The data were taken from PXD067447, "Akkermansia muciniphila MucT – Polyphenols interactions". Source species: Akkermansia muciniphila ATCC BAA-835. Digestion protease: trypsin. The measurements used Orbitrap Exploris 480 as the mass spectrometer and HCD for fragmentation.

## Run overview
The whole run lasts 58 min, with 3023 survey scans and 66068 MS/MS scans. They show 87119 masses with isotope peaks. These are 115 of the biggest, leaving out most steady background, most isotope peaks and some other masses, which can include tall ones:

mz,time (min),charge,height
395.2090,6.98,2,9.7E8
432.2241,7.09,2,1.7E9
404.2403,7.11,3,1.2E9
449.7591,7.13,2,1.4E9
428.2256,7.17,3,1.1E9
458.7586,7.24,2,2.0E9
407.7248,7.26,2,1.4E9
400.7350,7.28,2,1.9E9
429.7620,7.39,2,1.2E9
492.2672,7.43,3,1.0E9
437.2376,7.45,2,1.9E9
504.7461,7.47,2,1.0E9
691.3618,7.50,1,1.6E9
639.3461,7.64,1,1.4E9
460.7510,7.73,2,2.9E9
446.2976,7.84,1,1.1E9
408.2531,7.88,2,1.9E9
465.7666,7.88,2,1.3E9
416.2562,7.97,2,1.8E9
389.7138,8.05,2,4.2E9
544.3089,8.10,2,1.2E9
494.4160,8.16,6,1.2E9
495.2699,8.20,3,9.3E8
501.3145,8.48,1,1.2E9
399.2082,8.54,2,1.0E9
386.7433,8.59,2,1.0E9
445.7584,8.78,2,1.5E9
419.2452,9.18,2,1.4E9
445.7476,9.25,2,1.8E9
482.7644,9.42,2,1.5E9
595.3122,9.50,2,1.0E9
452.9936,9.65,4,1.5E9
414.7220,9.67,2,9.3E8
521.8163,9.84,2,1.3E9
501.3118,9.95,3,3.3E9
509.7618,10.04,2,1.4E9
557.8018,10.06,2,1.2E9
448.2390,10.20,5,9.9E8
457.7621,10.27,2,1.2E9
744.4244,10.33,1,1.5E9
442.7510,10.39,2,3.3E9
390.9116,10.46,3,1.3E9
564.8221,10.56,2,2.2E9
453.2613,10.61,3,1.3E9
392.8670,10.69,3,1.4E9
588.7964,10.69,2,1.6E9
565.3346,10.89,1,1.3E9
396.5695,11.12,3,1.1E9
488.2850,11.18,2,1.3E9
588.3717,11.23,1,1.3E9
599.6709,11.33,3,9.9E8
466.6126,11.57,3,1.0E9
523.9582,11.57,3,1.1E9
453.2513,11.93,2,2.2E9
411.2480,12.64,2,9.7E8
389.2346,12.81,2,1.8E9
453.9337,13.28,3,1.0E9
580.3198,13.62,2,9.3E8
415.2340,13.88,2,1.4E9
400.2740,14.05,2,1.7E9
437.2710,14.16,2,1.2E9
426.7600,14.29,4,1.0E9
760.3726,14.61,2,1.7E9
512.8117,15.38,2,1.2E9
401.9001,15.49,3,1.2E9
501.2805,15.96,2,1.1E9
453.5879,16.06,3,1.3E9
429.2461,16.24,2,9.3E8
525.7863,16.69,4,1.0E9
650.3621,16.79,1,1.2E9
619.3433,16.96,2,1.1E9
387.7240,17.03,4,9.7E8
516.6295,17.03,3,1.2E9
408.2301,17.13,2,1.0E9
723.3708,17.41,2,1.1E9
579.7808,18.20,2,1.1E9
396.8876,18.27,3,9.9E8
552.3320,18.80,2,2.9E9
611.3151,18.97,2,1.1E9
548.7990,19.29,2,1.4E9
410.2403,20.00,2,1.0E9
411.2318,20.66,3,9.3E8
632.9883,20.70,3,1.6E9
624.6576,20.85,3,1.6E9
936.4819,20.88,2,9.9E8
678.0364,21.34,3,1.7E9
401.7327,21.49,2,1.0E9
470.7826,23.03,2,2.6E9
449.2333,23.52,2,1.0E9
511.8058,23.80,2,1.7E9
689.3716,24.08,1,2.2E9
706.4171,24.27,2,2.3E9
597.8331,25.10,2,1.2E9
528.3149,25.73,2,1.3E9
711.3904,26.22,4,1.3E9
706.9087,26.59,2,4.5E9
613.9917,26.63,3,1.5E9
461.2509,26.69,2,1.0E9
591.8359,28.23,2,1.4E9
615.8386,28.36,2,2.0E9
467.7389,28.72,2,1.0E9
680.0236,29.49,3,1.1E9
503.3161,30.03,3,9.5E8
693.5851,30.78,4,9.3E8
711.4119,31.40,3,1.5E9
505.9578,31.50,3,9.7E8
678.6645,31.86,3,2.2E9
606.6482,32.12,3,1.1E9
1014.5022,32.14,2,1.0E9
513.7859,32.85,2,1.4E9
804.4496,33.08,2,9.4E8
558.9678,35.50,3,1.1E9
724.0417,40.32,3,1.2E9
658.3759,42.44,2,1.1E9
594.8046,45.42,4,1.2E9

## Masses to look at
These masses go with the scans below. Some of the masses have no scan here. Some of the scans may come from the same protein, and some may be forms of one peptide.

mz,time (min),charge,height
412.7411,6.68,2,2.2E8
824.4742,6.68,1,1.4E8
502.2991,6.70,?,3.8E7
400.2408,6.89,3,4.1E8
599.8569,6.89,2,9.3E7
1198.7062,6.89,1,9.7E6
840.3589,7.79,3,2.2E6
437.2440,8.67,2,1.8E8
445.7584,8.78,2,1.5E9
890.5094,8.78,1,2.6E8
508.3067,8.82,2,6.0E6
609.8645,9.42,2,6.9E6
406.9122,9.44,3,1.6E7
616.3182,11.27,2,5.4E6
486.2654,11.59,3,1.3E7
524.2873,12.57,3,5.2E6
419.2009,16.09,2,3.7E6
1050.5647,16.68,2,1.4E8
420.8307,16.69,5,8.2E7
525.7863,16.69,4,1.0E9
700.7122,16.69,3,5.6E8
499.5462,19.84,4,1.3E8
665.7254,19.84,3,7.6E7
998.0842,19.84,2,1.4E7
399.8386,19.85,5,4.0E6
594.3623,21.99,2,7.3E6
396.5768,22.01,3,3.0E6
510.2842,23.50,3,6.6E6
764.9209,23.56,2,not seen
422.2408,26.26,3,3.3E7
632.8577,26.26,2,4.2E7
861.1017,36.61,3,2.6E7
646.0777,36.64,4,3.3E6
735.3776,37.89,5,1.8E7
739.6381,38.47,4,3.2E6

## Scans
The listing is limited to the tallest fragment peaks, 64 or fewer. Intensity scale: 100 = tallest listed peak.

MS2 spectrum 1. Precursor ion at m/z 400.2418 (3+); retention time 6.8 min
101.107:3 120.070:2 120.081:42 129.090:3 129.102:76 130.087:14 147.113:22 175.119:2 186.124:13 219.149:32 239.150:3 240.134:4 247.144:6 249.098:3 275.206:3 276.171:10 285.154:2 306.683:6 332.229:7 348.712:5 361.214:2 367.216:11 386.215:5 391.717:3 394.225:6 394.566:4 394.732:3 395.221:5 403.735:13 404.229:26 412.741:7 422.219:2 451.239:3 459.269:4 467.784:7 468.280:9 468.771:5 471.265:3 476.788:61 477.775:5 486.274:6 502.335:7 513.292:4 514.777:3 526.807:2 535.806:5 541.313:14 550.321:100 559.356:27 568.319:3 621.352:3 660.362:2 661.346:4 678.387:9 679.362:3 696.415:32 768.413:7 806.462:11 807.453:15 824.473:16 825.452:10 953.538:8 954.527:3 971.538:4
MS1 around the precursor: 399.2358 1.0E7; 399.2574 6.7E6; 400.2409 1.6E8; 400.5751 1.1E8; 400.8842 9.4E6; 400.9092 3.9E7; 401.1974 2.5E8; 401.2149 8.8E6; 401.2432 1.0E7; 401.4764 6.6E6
Best candidate: VFKQHGGIGKK
Match probability: 99%
Annotated peaks: 101.107 = immonium K, 120.081 = immonium F, 129.102 = y1-H2O, 130.087 = y1-NH3, 147.113 = y1, 186.124 = int GK, 219.149 = a2, 247.144 = b2, 275.206 = y2, 276.171 = int FK, 285.154 = int GGIG, 332.229 = y3, 348.712 = y7²⁺, 367.216 = y10³⁺, 394.566 = prec-NH3³⁺, 404.229 = y8-NH3²⁺, 412.741 = y8²⁺, 451.239 = int KQHG, 468.280 = y9-NH3²⁺, 476.788 = y9²⁺, 486.274 = b4-NH3, 502.335 = y5, 526.807 = b10²⁺, 550.321 = y10²⁺, 559.356 = y6, 679.362 = b6-H2O, 696.415 = y7, 807.453 = y8-NH3, 824.473 = y8

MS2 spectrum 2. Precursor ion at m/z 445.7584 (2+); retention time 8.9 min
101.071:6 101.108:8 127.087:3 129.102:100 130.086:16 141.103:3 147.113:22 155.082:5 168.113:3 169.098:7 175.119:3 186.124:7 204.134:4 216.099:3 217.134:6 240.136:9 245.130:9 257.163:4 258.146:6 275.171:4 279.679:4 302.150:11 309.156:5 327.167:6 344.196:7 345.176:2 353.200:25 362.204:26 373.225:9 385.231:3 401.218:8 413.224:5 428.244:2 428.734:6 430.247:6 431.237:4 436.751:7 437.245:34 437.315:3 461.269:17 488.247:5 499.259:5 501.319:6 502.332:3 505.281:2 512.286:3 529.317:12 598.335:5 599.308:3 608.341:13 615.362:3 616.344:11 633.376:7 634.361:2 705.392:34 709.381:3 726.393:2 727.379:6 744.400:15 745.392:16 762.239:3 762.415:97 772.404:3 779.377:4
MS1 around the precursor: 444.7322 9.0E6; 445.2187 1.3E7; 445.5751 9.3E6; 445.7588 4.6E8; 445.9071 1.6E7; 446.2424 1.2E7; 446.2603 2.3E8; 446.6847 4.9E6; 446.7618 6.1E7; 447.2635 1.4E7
Best candidate: KGPFVSQK
Match probability: 99%
Annotated peaks: 101.071 = immonium Q, 101.108 = a1, 127.087 = int GP-CO, 129.102 = y1-H2O, 130.086 = y1-NH3, 147.113 = y1, 155.082 = int GP, 168.113 = b2-H2O, 169.098 = b2-NH3, 186.124 = b2, 216.099 = int SQ, 217.134 = int PF-CO, 245.130 = int PF, 257.163 = y2-H2O, 258.146 = y2-NH3, 275.171 = y2, 302.150 = int GPF, 344.196 = y3-H2O, 345.176 = y3-NH3, 353.200 = y6²⁺, 362.204 = y3, 401.218 = int GPFV, 413.224 = b4-NH3, 430.247 = b4, 436.751 = prec-H2O²⁺, 437.245 = prec-NH3²⁺, 461.269 = y4, 501.319 = a5, 512.286 = b5-NH3, 529.317 = b5, 598.335 = b6-H2O, 608.341 = y5, 616.344 = b6, 705.392 = y6, 726.393 = b7-H2O, 727.379 = b7-NH3, 744.400 = b7, 745.392 = y7-NH3, 762.415 = y7

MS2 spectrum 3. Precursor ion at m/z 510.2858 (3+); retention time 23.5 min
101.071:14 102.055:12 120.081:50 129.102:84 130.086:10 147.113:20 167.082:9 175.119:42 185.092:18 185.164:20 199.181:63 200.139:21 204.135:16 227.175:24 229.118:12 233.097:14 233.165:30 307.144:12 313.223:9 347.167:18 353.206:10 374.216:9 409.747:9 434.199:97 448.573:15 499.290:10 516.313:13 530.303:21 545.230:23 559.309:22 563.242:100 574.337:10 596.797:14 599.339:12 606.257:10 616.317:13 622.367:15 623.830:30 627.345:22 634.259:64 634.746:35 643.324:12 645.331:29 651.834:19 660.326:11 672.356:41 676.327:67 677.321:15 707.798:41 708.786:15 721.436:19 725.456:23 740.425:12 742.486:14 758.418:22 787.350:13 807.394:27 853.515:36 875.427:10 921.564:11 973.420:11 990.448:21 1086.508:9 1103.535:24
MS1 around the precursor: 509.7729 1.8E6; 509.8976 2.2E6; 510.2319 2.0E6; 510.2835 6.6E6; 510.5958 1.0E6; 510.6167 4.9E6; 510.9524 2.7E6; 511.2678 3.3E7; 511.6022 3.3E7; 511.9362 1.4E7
Best candidate: LLAKIDAQLESGDR
Match probability: 99%
Annotated peaks: 101.071 = immonium Q, 102.055 = immonium E, 175.119 = y1, 199.181 = a2, 200.139 = int AK, 227.175 = b2, 229.118 = int ID, 313.223 = int LAK, 347.167 = y3, 434.199 = y4, 545.230 = y5-H2O, 563.242 = y5, 616.317 = y11²⁺, 643.324 = y12-NH3²⁺, 651.834 = y12²⁺, 676.327 = y6, 725.456 = b7, 787.350 = y7-NH3, 853.515 = b8, 875.427 = y8, 973.420 = y9-NH3, 990.448 = y9, 1086.508 = y10-NH3, 1103.535 = y10

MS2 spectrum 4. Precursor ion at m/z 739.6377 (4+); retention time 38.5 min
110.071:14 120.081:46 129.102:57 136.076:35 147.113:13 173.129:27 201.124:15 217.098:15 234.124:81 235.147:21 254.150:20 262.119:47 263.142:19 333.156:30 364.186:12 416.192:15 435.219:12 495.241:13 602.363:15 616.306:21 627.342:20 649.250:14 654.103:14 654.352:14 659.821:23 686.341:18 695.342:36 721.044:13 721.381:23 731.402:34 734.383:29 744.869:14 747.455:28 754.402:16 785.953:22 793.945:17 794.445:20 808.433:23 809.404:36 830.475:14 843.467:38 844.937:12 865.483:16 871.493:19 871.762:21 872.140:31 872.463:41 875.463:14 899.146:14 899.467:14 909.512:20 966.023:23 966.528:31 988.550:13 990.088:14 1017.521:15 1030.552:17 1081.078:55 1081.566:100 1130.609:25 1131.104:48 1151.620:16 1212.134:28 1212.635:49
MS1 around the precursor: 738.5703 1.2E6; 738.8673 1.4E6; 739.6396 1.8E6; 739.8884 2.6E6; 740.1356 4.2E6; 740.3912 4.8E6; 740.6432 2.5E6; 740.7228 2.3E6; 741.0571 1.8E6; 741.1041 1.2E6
Best candidate: NFATVYVTENMVGHKLGEFAPTRVFK
Match probability: 90%
Annotated peaks: 110.071 = immonium H, 120.081 = immonium F, 129.102 = y1-H2O, 136.076 = immonium Y, 147.113 = y1, 234.124 = a2, 262.119 = b2, 333.156 = b3, 364.186 = int TVY, 416.192 = b4-H2O, 721.044 = y19³⁺, 721.381 = y19³⁺ isotope, 747.455 = y6, 793.945 = y14²⁺, 794.445 = y14²⁺ isotope, 808.433 = y21³⁺, 843.467 = y15²⁺, 966.023 = y17²⁺, 966.528 = y17²⁺ isotope, 1030.552 = y18²⁺, 1081.078 = y19²⁺, 1130.609 = y20²⁺, 1131.104 = y20²⁺ isotope, 1151.620 = y10, 1212.134 = y21²⁺, 1212.635 = y21²⁺ isotope

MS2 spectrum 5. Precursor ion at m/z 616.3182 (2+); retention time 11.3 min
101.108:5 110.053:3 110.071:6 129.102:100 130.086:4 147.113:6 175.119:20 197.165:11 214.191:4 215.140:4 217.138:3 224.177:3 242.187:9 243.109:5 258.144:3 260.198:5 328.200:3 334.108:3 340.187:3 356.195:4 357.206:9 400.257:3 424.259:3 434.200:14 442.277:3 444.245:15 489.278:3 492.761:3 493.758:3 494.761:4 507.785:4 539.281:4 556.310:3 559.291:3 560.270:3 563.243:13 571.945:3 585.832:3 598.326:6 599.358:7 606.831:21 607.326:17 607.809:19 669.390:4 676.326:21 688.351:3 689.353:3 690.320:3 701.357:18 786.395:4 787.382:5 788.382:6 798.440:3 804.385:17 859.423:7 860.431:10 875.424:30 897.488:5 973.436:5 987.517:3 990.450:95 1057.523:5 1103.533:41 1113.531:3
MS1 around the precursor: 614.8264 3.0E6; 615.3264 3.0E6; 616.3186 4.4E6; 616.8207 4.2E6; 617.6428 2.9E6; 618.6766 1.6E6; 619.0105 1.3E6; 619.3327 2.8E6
Relative to scan 3, the neutral mass is about 297.21 Da lighter. Recurring here: scan 3's y1, y4, y5, y6, y8, y9 and y10. Shifted by that mass: that scan's b8 to 556.310 (b5 here).
Best candidate: KIDAQLESGDR
Match probability: 99%
Annotated peaks: 101.108 = a1, 175.119 = y1, 214.191 = a2, 224.177 = b2-H2O, 242.187 = b2, 340.187 = b3-NH3, 434.200 = y4, 539.281 = b5-NH3, 556.310 = b5, 563.243 = y5, 607.809 = prec-NH3²⁺, 669.390 = b6, 676.326 = y6, 798.440 = b7, 804.385 = y7, 875.424 = y8, 990.450 = y9, 1057.523 = b10, 1103.533 = y10

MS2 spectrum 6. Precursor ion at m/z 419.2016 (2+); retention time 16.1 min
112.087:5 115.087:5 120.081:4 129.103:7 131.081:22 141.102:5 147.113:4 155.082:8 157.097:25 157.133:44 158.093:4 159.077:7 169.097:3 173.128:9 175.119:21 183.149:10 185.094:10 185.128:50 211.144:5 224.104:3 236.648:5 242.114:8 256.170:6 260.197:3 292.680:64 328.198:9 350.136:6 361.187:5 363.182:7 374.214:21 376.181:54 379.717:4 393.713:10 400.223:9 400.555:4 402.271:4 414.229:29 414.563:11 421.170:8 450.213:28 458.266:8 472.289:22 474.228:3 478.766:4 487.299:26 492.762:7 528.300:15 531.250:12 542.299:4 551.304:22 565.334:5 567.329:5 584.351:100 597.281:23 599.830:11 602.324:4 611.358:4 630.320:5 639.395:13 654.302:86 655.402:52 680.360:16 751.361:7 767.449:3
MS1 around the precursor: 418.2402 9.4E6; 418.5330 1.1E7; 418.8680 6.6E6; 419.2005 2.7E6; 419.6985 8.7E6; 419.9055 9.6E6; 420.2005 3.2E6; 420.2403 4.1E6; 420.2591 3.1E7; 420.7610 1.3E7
Best candidate: no peptide assigned
Seems to contain ions of: SPGFSGMR/2 at m/z 419.70, with 175.119 = y1, 185.094 = b2, 242.114 = b3, 363.182 = y3, 450.213 = y4, 597.281 = y5, 654.302 = y6

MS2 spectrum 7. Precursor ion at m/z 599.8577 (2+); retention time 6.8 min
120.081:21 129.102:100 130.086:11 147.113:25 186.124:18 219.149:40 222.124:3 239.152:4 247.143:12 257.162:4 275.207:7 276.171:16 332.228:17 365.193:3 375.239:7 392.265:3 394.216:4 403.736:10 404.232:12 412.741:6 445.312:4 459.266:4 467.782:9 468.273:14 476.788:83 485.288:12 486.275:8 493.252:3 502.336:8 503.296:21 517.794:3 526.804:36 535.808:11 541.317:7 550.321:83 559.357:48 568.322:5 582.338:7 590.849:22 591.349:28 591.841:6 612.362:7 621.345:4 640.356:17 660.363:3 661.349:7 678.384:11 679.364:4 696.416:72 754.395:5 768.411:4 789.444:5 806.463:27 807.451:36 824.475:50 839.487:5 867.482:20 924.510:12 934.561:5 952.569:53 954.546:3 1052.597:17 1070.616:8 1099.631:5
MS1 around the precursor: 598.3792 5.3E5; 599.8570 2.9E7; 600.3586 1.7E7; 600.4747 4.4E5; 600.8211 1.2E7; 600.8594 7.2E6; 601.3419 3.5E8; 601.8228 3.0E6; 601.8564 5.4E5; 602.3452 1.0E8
Same neutral mass as scan 1, in a different charge state and at about the same time. The peaks in common include that scan's y3, y5, y6, y7, y8, y8²⁺, y9²⁺ and y10²⁺.
Best candidate: VFKQHGGIGKK
Match probability: 99%
Annotated peaks: 120.081 = immonium F, 129.102 = y1-H2O, 130.086 = y1-NH3, 147.113 = y1, 186.124 = int GK, 219.149 = a2, 247.143 = b2, 257.162 = int KQ, 275.207 = y2, 276.171 = int FK, 332.228 = y3, 365.193 = int HGGI, 375.239 = b3, 394.216 = int KQH, 404.232 = y8-NH3²⁺, 412.741 = y8²⁺, 445.312 = y4, 468.273 = y9-NH3²⁺, 476.788 = y9²⁺, 485.288 = b4-H2O, 486.275 = b4-NH3, 502.336 = y5, 503.296 = b4, 517.794 = b10-H2O²⁺, 526.804 = b10²⁺, 550.321 = y10²⁺, 559.357 = y6, 590.849 = prec-H2O²⁺, 591.349 = prec-NH3²⁺, 612.362 = a5, 640.356 = b5, 679.364 = b6-H2O, 696.416 = y7, 754.395 = b7, 807.451 = y8-NH3, 824.475 = y8, 839.487 = a8, 867.482 = b8, 924.510 = b9, 952.569 = y9, 1052.597 = b10, 1099.631 = y10

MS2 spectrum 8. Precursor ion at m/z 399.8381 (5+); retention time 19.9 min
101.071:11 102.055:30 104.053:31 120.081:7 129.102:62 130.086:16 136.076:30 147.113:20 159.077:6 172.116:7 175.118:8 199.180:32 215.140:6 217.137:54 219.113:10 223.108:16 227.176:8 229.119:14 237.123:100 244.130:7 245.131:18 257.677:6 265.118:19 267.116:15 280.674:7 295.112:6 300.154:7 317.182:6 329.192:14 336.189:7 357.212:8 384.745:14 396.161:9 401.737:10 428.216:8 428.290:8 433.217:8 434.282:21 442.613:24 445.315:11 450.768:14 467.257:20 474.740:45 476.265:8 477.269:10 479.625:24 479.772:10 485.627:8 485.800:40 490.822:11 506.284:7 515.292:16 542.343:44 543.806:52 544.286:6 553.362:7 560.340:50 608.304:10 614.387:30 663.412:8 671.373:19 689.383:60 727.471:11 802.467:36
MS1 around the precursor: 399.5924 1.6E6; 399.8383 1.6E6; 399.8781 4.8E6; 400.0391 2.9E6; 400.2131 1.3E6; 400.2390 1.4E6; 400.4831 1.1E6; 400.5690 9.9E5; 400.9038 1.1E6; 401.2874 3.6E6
Best candidate: LLAKIDAQLESGDRKPIK
Match probability: 90%
Annotated peaks: 101.071 = immonium Q, 102.055 = immonium E, 129.102 = y1-H2O, 130.086 = y1-NH3, 147.113 = y1, 199.180 = a2, 227.176 = b2, 450.768 = y8²⁺, 506.284 = y9-H2O²⁺, 515.292 = y9²⁺, 671.373 = y12²⁺

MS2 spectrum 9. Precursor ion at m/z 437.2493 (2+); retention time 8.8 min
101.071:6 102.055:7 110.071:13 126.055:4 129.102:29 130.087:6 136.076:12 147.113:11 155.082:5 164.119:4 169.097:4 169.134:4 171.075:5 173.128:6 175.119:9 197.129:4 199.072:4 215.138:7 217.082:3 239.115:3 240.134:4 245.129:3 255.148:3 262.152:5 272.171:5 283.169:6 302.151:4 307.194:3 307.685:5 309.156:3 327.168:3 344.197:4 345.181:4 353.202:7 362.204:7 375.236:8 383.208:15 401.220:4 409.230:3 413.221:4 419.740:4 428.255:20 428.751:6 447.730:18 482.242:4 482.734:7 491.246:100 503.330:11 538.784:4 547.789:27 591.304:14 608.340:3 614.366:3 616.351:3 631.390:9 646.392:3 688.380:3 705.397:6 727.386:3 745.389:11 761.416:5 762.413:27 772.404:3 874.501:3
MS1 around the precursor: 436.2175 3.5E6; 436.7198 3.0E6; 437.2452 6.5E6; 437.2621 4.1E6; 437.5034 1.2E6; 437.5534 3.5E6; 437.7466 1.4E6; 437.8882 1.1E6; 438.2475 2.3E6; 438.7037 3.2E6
Best candidate: no reliable match

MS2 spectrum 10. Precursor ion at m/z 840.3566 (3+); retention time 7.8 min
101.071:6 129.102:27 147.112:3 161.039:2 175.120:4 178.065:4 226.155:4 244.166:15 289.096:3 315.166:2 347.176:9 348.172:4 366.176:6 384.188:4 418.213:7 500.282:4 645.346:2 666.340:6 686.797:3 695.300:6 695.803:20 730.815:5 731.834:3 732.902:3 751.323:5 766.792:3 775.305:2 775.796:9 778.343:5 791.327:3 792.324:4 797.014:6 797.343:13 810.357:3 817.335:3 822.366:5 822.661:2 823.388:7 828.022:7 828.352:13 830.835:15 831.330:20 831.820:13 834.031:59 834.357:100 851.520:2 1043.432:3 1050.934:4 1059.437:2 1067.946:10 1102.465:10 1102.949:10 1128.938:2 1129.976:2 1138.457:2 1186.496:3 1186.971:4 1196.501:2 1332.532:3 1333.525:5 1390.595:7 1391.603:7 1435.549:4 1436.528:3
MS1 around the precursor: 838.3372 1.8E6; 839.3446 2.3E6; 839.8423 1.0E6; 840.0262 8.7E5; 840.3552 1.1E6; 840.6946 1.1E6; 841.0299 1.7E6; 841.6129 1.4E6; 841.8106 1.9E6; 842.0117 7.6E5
Best candidate: none found

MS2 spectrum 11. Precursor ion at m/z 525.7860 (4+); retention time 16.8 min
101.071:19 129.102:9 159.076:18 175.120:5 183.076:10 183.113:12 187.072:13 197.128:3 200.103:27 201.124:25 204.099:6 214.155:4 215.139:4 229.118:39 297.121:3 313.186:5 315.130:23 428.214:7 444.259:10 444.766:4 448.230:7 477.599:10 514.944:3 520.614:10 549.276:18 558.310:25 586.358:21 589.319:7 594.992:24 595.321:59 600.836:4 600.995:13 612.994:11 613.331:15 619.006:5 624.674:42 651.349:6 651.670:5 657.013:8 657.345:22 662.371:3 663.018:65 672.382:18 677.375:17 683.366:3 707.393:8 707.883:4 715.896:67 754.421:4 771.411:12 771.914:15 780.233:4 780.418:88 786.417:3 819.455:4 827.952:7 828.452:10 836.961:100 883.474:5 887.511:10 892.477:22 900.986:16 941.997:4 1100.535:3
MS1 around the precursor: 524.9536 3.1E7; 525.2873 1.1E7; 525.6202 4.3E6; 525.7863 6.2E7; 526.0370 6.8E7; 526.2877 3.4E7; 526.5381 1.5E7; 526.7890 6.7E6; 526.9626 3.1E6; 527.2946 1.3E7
Best candidate: IDAQLESGDRKPIKTWSR
Match probability: 99%
Annotated peaks: 101.071 = immonium Q, 159.076 = int DA-CO, 175.120 = y1, 187.072 = int DA, 200.103 = int AQ, 201.124 = a2, 229.118 = b2, 313.186 = int AQL, 315.130 = int DAQ, 428.214 = b4, 444.259 = y7²⁺, 448.230 = y3, 477.599 = y12³⁺, 520.614 = y13³⁺, 549.276 = y4, 558.310 = y14³⁺, 586.358 = y9²⁺, 600.995 = y15³⁺, 624.674 = y16³⁺, 663.018 = y17³⁺, 672.382 = y11²⁺, 677.375 = y5, 715.896 = y12²⁺, 771.411 = y13-H2O²⁺, 771.914 = y13-H2O²⁺ isotope, 780.418 = y13²⁺, 827.952 = y14-H2O²⁺, 828.452 = y14-NH3²⁺, 836.961 = y14²⁺, 887.511 = y7, 892.477 = y15-NH3²⁺, 900.986 = y15²⁺

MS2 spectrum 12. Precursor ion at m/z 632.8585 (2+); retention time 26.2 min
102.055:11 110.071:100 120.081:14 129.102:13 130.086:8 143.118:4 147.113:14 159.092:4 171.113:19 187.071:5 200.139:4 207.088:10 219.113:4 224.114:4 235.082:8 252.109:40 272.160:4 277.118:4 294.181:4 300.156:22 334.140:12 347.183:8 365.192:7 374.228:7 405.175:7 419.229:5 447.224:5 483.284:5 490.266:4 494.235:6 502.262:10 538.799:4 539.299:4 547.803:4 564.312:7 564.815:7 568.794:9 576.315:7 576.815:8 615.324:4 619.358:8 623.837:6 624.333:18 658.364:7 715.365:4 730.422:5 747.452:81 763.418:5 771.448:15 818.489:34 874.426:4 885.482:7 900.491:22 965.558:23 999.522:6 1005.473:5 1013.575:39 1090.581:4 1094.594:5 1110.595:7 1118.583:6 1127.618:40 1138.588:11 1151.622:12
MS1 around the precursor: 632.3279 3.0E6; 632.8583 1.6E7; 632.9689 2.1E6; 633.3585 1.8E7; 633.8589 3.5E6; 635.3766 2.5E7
Compared with scan 4, this peptide measures about 1690.82 Da lighter. Recurring here: scan 4's y1, y6 and y10.
Best candidate: LGEFAPTRVFK
Match probability: 99%
Annotated peaks: 102.055 = immonium E, 120.081 = immonium F, 129.102 = y1-H2O, 130.086 = y1-NH3, 143.118 = a2, 147.113 = y1, 171.113 = b2, 272.160 = a3, 294.181 = y2, 300.156 = b3, 334.140 = int GEF, 374.228 = y6²⁺, 405.175 = int GEFA, 419.229 = a4, 447.224 = b4, 483.284 = y8²⁺, 538.799 = y9-H2O²⁺, 539.299 = y9-H2O²⁺ isotope, 547.803 = y9²⁺, 576.315 = y10²⁺, 576.815 = y10²⁺ isotope, 730.422 = y6-NH3, 747.452 = y6, 818.489 = y7, 965.558 = y8, 1094.594 = y9, 1151.622 = y10

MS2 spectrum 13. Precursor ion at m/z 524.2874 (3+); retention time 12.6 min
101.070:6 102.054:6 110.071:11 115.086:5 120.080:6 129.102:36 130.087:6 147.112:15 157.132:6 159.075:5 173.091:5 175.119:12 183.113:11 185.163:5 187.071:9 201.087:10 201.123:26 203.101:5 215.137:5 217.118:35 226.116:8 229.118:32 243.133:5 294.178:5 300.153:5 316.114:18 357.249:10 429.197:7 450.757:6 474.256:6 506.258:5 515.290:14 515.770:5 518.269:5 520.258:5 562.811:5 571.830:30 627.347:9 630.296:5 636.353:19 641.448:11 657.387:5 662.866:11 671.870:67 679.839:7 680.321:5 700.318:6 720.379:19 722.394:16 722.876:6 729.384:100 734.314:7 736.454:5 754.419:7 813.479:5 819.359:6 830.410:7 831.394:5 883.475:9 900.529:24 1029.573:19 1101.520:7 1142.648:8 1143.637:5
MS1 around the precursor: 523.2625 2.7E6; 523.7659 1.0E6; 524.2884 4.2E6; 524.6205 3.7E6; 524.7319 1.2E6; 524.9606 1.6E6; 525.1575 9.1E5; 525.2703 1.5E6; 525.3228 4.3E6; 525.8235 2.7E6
Best candidate: IDAQ(+0.98)LESGDRKPIK
Match probability: 99%
Annotated peaks: 102.054 = immonium E, 129.102 = y1-H2O, 130.087 = y1-NH3, 147.112 = y1, 159.075 = int DA-CO, 173.091 = int AQ(+0.98)-CO, 187.071 = int DA, 201.087 = int AQ(+0.98), 201.123 = a2, 215.137 = int Q(+0.98)L-CO, 229.118 = b2, 243.133 = int Q(+0.98)L, 300.153 = b3, 316.114 = int DAQ(+0.98), 357.249 = y3, 429.197 = b4, 515.290 = y9²⁺, 571.830 = y10²⁺, 627.347 = y11-H2O²⁺, 636.353 = y11²⁺, 641.448 = y5, 662.866 = y12-H2O²⁺, 671.870 = y12²⁺, 720.379 = y13-H2O²⁺, 729.384 = y13²⁺, 813.479 = y7, 900.529 = y8, 1029.573 = y9, 1142.648 = y10

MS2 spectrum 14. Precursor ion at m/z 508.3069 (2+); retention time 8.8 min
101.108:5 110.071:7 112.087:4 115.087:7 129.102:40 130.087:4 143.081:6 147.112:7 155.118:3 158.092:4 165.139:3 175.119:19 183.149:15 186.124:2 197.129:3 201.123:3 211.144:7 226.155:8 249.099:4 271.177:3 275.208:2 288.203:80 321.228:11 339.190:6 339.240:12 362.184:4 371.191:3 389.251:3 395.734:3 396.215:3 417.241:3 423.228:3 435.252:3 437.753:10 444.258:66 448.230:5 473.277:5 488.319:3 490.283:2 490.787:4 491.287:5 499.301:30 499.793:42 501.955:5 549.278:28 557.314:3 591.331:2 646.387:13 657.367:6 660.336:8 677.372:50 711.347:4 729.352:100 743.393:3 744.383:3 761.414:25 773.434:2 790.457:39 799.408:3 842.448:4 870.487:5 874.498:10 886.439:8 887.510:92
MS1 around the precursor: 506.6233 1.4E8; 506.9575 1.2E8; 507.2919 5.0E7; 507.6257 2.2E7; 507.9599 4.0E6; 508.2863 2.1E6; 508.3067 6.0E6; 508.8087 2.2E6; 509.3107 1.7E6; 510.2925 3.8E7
Relative to scan 11, this peptide measures about 1084.52 Da lighter. The peaks in common include scan 11's y1, y3, y4, y5, y7 and y7²⁺.
Best candidate: KPIKTWSR
Match probability: 99%
Annotated peaks: 101.108 = a1, 112.087 = immonium R-NH3, 158.092 = y1-NH3, 175.119 = y1, 183.149 = int PI-CO, 211.144 = int PI, 226.155 = b2, 321.228 = b3-H2O, 339.190 = y5²⁺, 339.240 = b3, 395.734 = y6²⁺, 435.252 = y7-H2O²⁺, 444.258 = y7²⁺, 448.230 = y3, 499.301 = prec-H2O²⁺, 499.793 = prec-NH3²⁺, 549.278 = y4, 677.372 = y5, 773.434 = y6-NH3, 790.457 = y6, 870.487 = y7-NH3, 887.510 = y7

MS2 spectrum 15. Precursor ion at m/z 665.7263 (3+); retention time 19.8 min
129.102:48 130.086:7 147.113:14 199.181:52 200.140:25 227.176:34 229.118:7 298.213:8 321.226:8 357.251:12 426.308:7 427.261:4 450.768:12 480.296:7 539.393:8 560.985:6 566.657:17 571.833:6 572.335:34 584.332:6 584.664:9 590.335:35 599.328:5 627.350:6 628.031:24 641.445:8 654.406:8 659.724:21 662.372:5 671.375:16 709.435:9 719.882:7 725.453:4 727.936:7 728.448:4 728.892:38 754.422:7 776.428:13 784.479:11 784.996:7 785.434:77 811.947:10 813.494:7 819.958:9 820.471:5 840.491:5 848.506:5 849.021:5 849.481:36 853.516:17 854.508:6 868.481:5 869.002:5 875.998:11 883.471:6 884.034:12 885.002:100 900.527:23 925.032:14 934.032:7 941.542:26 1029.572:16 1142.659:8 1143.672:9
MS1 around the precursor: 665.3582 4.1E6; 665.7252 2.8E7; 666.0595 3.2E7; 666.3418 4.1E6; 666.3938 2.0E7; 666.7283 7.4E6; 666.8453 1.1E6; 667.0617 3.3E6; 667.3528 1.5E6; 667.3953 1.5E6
The same neutral mass as scan 8, in a different charge state and at about the same time. The peaks in common include scan 8's b2, y1, y8²⁺ and y12²⁺.
Best candidate: LLAKIDAQLESGDRKPIK
Match probability: 99%
Annotated peaks: 129.102 = y1-H2O, 130.086 = y1-NH3, 147.113 = y1, 199.181 = a2, 200.140 = int AK, 227.176 = b2, 229.118 = int ID, 298.213 = b3, 321.226 = y5²⁺, 357.251 = y3, 426.308 = b4, 427.261 = b8²⁺, 450.768 = y8²⁺, 539.393 = b5, 566.657 = y15³⁺, 571.833 = y10²⁺, 590.335 = y16³⁺, 627.350 = y11-NH3²⁺, 628.031 = y17³⁺, 641.445 = y5, 659.724 = prec-H2O³⁺, 662.372 = y12-H2O²⁺, 671.375 = y12²⁺, 719.882 = y13-H2O²⁺, 725.453 = b7, 728.892 = y13²⁺, 776.428 = y14-H2O²⁺, 785.434 = y14²⁺, 813.494 = y7, 819.958 = b15²⁺, 849.481 = y15²⁺, 853.516 = b8, 875.998 = y16-H2O²⁺, 885.002 = y16²⁺, 900.527 = y8, 925.032 = b17²⁺, 941.542 = y17²⁺, 1029.572 = y9, 1142.659 = y10, 1143.672 = y10 isotope

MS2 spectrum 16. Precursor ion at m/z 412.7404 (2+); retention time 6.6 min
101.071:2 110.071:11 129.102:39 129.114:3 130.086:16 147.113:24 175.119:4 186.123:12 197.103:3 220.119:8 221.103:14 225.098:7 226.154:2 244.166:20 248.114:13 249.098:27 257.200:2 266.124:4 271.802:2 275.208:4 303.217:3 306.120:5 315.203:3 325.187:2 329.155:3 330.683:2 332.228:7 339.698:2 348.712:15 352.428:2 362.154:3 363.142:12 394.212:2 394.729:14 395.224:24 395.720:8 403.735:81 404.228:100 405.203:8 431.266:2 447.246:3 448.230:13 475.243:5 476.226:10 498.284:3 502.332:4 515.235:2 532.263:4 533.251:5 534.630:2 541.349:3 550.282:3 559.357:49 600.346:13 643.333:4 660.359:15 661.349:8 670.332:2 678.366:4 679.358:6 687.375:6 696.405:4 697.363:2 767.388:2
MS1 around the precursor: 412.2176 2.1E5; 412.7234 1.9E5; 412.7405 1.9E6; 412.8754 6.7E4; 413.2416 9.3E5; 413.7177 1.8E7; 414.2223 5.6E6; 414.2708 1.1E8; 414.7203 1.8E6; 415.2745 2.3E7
Against scan 7, this peptide measures about 374.23 Da lighter. Shared peaks include that scan's y1, y2, y3, y5, y6 and y7. Shifted by that mass: scan 7's b5 to 266.124 (b2 here), b10 to 678.366 (b7 here).
Best candidate: QHGGIGKK
Match probability: 99%
Annotated peaks: 101.071 = a1, 110.071 = immonium H, 129.102 = y1-H2O, 130.086 = y1-NH3, 147.113 = y1, 186.123 = int GK, 248.114 = b2-H2O, 249.098 = b2-NH3, 266.124 = b2, 275.208 = y2, 306.120 = b3-NH3, 315.203 = y3-NH3, 330.683 = b7-H2O²⁺, 332.228 = y3, 348.712 = y7²⁺, 362.154 = b4-H2O, 363.142 = b4-NH3, 403.735 = prec-H2O²⁺, 404.228 = prec-NH3²⁺, 475.243 = b5-H2O, 476.226 = b5-NH3, 502.332 = y5, 532.263 = b6-H2O, 533.251 = b6-NH3, 559.357 = y6, 660.359 = b7-H2O, 661.349 = b7-NH3, 678.366 = b7, 696.405 = y7

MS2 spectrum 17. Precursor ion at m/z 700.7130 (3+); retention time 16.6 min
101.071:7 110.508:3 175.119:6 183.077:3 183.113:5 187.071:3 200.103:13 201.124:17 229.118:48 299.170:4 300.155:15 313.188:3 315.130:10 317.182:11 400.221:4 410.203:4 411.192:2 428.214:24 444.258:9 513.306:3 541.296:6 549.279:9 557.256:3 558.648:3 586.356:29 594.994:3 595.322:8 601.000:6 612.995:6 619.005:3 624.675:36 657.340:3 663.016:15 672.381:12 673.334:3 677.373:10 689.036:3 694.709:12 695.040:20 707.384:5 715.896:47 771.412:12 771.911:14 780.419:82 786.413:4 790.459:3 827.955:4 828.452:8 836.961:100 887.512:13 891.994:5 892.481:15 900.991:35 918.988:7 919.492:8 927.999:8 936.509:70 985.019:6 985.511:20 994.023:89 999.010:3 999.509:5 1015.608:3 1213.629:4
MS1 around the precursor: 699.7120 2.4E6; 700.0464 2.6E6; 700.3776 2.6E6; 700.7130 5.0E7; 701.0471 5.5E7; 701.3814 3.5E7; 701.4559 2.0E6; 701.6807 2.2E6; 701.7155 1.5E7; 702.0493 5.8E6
The same neutral mass as scan 11, at another charge and at about the same time. Shared peaks include that scan's y11²⁺, y12²⁺, y13²⁺, y14²⁺, y15²⁺, y15³⁺, y16³⁺ and y17³⁺.
Best candidate: IDAQLESGDRKPIKTWSR
Match probability: 99%
Annotated peaks: 101.071 = immonium Q, 175.119 = y1, 187.071 = int DA, 200.103 = int AQ, 201.124 = a2, 229.118 = b2, 300.155 = b3, 313.188 = int AQL, 315.130 = int DAQ, 400.221 = a4, 410.203 = b4-H2O, 411.192 = b4-NH3, 428.214 = b4, 444.258 = y7²⁺, 513.306 = a5, 541.296 = b5, 549.279 = y4, 586.356 = y9²⁺, 601.000 = y15³⁺, 624.675 = y16³⁺, 663.016 = y17³⁺, 672.381 = y11²⁺, 677.373 = y5, 694.709 = prec-H2O³⁺, 695.040 = prec-NH3³⁺, 707.384 = y12-NH3²⁺, 715.896 = y12²⁺, 771.412 = y13-H2O²⁺, 771.911 = y13-NH3²⁺, 780.419 = y13²⁺, 790.459 = y6, 827.955 = y14-H2O²⁺, 828.452 = y14-NH3²⁺, 836.961 = y14²⁺, 887.512 = y7, 892.481 = y15-NH3²⁺, 900.991 = y15²⁺, 927.999 = y16-NH3²⁺, 936.509 = y16²⁺, 985.019 = y17-H2O²⁺, 985.511 = y17-NH3²⁺, 994.023 = y17²⁺, 1015.608 = y8, 1213.629 = b11

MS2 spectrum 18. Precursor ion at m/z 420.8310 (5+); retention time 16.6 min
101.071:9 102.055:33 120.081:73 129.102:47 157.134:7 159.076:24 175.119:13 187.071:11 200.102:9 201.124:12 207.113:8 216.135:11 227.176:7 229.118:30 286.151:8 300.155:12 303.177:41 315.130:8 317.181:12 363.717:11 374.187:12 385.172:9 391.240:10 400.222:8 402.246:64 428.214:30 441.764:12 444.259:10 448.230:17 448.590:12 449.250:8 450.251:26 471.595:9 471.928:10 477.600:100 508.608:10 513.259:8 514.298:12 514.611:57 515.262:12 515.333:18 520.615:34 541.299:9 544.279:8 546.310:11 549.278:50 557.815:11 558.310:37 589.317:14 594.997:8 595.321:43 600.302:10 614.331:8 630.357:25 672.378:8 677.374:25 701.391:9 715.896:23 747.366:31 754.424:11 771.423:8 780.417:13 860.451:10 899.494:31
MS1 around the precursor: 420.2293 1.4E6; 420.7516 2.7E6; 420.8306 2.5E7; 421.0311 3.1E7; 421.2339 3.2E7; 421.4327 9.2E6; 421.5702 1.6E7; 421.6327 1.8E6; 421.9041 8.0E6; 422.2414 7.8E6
The same neutral mass as scan 17, in a different charge state and at about the same time. The peaks in common include that scan's b5, y1, y4, y5, y7²⁺, y11²⁺, y12²⁺ and y13²⁺.
Best candidate: IDAQLESGDRKPIKTWSR
Match probability: 99%
Annotated peaks: 101.071 = immonium Q, 102.055 = immonium E, 175.119 = y1, 201.124 = a2, 229.118 = b2, 300.155 = b3, 315.130 = int DAQ, 391.240 = y9³⁺, 400.222 = a4, 428.214 = b4, 444.259 = y7²⁺, 448.230 = y3, 448.590 = y11³⁺, 477.600 = y12³⁺, 520.615 = y13³⁺, 541.299 = b5, 549.278 = y4, 558.310 = y14³⁺, 672.378 = y11²⁺, 677.374 = y5, 715.896 = y12²⁺, 780.417 = y13²⁺
Another precursor seems to contribute: FSKPTADLVQR/3 at m/z 421.23, with 303.177 = y2, 402.246 = y3, 515.333 = y4, 630.357 = y5, 701.391 = y6, 747.366 = b7, 860.451 = b8, 899.494 = y8

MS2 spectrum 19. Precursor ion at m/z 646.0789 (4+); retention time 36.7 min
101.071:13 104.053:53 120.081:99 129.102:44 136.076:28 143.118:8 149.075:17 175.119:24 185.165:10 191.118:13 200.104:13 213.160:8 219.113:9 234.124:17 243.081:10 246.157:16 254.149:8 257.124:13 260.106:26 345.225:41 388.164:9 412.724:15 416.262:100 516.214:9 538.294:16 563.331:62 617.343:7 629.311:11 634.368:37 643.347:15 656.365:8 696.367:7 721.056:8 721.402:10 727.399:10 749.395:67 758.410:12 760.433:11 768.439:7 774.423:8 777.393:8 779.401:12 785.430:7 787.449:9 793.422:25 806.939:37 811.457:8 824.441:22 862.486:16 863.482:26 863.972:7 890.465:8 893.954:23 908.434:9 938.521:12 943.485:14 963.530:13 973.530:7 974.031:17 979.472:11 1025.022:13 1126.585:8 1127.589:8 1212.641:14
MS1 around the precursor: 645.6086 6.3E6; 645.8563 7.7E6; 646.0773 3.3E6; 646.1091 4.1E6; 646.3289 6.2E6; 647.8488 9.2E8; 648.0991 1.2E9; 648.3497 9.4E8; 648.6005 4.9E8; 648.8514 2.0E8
Compared with scan 4, this peptide measures about 374.24 Da lighter. Moved by the same mass, divided by the ion's charge: scan 4's y10 to 777.393 (y7 here), y15²⁺ to 656.365 (y12²⁺ here), y19²⁺ to 893.954 (y16²⁺ here), y20²⁺ to 943.485 (y17²⁺ here), y21²⁺ to 1025.022 (y18²⁺ here).
Best candidate: NFATVYVTENMVGHKLGEFAPTR
Match probability: 90%
Annotated peaks: 104.053 = immonium M, 120.081 = immonium F, 136.076 = immonium Y, 175.119 = y1, 234.124 = a2, 656.365 = y12²⁺, 777.393 = y7, 890.465 = y8, 893.954 = y16²⁺, 943.485 = y17²⁺, 1025.022 = y18²⁺, 1212.641 = y11
Another precursor seems to contribute: MQQQILDKNIKLYTIDAFAVAR/4 at m/z 645.61, with 246.157 = y2, 260.106 = b2, 345.225 = y3, 388.164 = b3, 416.262 = y4, 563.331 = y5, 629.311 = b5, 634.368 = y6, 749.395 = y7, 862.486 = y8, 963.530 = y9

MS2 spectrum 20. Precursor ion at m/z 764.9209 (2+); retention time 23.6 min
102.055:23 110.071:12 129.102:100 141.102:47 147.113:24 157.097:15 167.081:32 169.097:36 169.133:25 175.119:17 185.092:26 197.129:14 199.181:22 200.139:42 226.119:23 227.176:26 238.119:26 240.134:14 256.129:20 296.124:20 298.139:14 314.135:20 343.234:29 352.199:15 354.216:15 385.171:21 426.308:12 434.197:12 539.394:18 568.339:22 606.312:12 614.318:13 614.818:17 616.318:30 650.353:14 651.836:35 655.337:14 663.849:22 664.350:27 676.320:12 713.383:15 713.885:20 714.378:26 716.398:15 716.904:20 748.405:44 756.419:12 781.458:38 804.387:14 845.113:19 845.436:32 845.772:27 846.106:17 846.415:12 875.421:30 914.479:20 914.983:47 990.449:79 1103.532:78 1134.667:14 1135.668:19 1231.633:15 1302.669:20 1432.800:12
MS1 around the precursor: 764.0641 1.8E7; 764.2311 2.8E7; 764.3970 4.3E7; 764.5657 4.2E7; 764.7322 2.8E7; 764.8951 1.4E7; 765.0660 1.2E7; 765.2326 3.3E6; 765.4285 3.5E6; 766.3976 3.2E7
Same neutral mass as scan 3, at another charge and at about the same time. Shared peaks include scan 3's y1, y4, y6, y8, y9, y10, y11²⁺ and y12²⁺.
Best candidate: LLAKIDAQLESGDR
Match probability: 99%
Annotated peaks: 102.055 = immonium E, 175.119 = y1, 199.181 = a2, 227.176 = b2, 426.308 = b4, 434.197 = y4, 539.394 = b5, 616.318 = y11²⁺, 651.836 = y12²⁺, 676.320 = y6, 804.387 = y7, 875.421 = y8, 990.449 = y9, 1103.532 = y10, 1231.633 = y11, 1302.669 = y12

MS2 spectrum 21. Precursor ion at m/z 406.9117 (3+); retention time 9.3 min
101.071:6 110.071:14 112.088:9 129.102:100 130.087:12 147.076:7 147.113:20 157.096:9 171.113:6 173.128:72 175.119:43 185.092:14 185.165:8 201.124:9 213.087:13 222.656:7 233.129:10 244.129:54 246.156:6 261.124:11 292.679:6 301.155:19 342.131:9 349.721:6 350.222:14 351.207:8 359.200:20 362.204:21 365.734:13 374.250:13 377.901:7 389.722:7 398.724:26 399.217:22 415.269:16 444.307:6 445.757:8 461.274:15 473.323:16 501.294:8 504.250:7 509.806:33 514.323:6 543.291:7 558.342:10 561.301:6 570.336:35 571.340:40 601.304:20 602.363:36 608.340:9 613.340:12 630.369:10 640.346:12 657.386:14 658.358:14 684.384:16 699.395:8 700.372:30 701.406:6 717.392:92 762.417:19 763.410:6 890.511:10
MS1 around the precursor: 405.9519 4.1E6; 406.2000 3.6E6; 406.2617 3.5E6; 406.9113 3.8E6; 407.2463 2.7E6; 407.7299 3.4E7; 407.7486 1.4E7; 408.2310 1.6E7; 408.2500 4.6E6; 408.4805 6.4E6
Compared with scan 2, this peptide measures about 328.21 Da heavier. Recurring here: that scan's y1, y3, y4, y5 and y7.
Best candidate: SLKKGPFVSQK
Match probability: 99%
Annotated peaks: 101.071 = immonium Q, 129.102 = y1-H2O, 130.087 = y1-NH3, 147.113 = y1, 173.128 = a2, 201.124 = b2, 362.204 = y3, 377.901 = y10³⁺, 445.757 = y8²⁺, 461.274 = y4, 501.294 = y9-NH3²⁺, 509.806 = y9²⁺, 608.340 = y5, 762.417 = y7, 890.511 = y8

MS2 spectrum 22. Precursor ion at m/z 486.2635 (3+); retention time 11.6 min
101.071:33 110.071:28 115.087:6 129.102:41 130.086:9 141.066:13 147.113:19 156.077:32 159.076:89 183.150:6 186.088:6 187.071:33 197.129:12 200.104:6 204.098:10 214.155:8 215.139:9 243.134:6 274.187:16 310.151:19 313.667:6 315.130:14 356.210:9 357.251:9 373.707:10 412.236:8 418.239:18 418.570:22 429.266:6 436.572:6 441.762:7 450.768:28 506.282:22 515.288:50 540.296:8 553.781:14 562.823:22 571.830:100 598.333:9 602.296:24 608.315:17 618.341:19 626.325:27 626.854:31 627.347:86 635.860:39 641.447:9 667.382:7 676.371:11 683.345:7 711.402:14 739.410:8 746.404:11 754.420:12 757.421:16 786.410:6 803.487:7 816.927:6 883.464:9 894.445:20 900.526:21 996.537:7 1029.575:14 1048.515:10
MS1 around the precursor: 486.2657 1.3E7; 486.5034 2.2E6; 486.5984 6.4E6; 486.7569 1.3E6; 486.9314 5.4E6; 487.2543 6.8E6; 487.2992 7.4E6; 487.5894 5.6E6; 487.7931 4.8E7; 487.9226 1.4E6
Compared with scan 8, this peptide measures about 538.39 Da lighter. Shared peaks include scan 8's y1, y8²⁺ and y9²⁺.
Best candidate: DAQLESGDRKPIK
Match probability: 99%
Annotated peaks: 101.071 = immonium Q, 129.102 = y1-H2O, 130.086 = y1-NH3, 147.113 = y1, 159.076 = a2, 187.071 = b2, 200.104 = int AQ, 215.139 = int LE-CO, 243.134 = int LE, 315.130 = b3, 357.251 = y3, 441.762 = y8-H2O²⁺, 450.768 = y8²⁺, 506.282 = y9-H2O²⁺, 515.288 = y9²⁺, 562.823 = y10-H2O²⁺, 571.830 = y10²⁺, 626.854 = y11-H2O²⁺, 627.347 = y11-NH3²⁺, 635.860 = y11²⁺, 641.447 = y5, 900.526 = y8, 1029.575 = y9

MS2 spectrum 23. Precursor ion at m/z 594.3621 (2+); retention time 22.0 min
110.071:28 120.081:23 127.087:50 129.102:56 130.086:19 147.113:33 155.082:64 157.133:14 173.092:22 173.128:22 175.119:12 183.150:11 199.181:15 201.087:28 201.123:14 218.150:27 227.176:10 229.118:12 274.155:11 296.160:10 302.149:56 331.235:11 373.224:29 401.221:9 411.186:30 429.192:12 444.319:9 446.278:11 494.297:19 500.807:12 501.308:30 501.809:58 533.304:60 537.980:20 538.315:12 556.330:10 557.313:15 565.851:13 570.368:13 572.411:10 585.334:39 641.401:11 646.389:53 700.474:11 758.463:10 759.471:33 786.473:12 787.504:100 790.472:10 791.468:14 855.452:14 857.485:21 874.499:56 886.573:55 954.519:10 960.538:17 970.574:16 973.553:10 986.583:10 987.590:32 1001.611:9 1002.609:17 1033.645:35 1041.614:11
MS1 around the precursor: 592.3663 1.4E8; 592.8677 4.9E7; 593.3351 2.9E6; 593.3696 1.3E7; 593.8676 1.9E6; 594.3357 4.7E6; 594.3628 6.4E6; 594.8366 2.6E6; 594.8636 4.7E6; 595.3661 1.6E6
Best candidate: GPFVSQKLLAK
Match probability: 99%
Annotated peaks: 120.081 = immonium F, 127.087 = a2, 129.102 = y1-H2O, 130.086 = y1-NH3, 147.113 = y1, 155.082 = b2, 201.123 = y2-NH3, 218.150 = y2, 274.155 = a3, 302.149 = b3, 331.235 = y3, 373.224 = a4, 401.221 = b4, 444.319 = y4, 565.851 = y10²⁺, 572.411 = y5, 700.474 = y6, 787.504 = y7, 857.485 = b8, 886.573 = y8, 970.574 = b9, 1033.645 = y9, 1041.614 = b10
Another precursor seems to contribute: EALDLLSGNKK/2 at m/z 594.34, with 201.087 = b2, 533.304 = y5, 646.389 = y6, 759.471 = y7, 874.499 = y8, 987.590 = y9

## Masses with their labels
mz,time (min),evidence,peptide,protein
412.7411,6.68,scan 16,QHGGIGKK,rpsS
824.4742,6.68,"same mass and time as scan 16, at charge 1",QHGGIGKK,rpsS
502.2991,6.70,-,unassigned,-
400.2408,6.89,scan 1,VFKQHGGIGKK,rpsS
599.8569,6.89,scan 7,VFKQHGGIGKK,rpsS
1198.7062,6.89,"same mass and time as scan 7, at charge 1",VFKQHGGIGKK,rpsS
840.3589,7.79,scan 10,unassigned,-
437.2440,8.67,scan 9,unassigned,-
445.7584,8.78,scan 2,KGPFVSQK,rpsS
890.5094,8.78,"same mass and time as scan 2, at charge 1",KGPFVSQK,rpsS
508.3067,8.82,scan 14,KPIKTWSR,rpsS
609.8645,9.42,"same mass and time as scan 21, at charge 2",SLKKGPFVSQK,rpsS
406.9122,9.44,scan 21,SLKKGPFVSQK,rpsS
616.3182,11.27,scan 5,KIDAQLESGDR,rpsS
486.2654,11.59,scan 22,DAQLESGDRKPIK,rpsS
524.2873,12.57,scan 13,IDAQ(+0.98)LESGDRKPIK,rpsS
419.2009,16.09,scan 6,unassigned,-
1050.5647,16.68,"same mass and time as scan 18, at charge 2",IDAQLESGDRKPIKTWSR,rpsS
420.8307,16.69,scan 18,IDAQLESGDRKPIKTWSR,rpsS
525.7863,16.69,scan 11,IDAQLESGDRKPIKTWSR,rpsS
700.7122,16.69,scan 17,IDAQLESGDRKPIKTWSR,rpsS
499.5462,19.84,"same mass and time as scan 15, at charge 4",LLAKIDAQLESGDRKPIK,rpsS
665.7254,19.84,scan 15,LLAKIDAQLESGDRKPIK,rpsS
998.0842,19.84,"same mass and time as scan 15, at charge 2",LLAKIDAQLESGDRKPIK,rpsS
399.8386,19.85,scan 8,LLAKIDAQLESGDRKPIK,rpsS
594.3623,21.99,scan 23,GPFVSQKLLAK,rpsS
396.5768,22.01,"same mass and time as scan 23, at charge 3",GPFVSQKLLAK,rpsS
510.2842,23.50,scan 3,LLAKIDAQLESGDR,rpsS
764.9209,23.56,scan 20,LLAKIDAQLESGDR,rpsS
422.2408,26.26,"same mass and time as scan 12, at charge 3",LGEFAPTRVFK,rpsS
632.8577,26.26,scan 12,LGEFAPTRVFK,rpsS
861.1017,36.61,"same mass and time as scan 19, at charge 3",NFATVYVTENMVGHKLGEFAPTR,rpsS
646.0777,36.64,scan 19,NFATVYVTENMVGHKLGEFAPTR,rpsS
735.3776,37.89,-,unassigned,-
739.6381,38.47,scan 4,NFATVYVTENMVGHKLGEFAPTRVFK,rpsS

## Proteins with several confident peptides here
- Scans 1, 2, 3, 4, 5, 7, 8, 11, 12, 13, 14, 15, 16, 17, 18, 19, 20, 21, 22 and 23: 15 peptides of Small ribosomal subunit protein uS19 (rpsS, B2UMT6). These scans cover residues 4-36 and 56-89 of its 89 residues.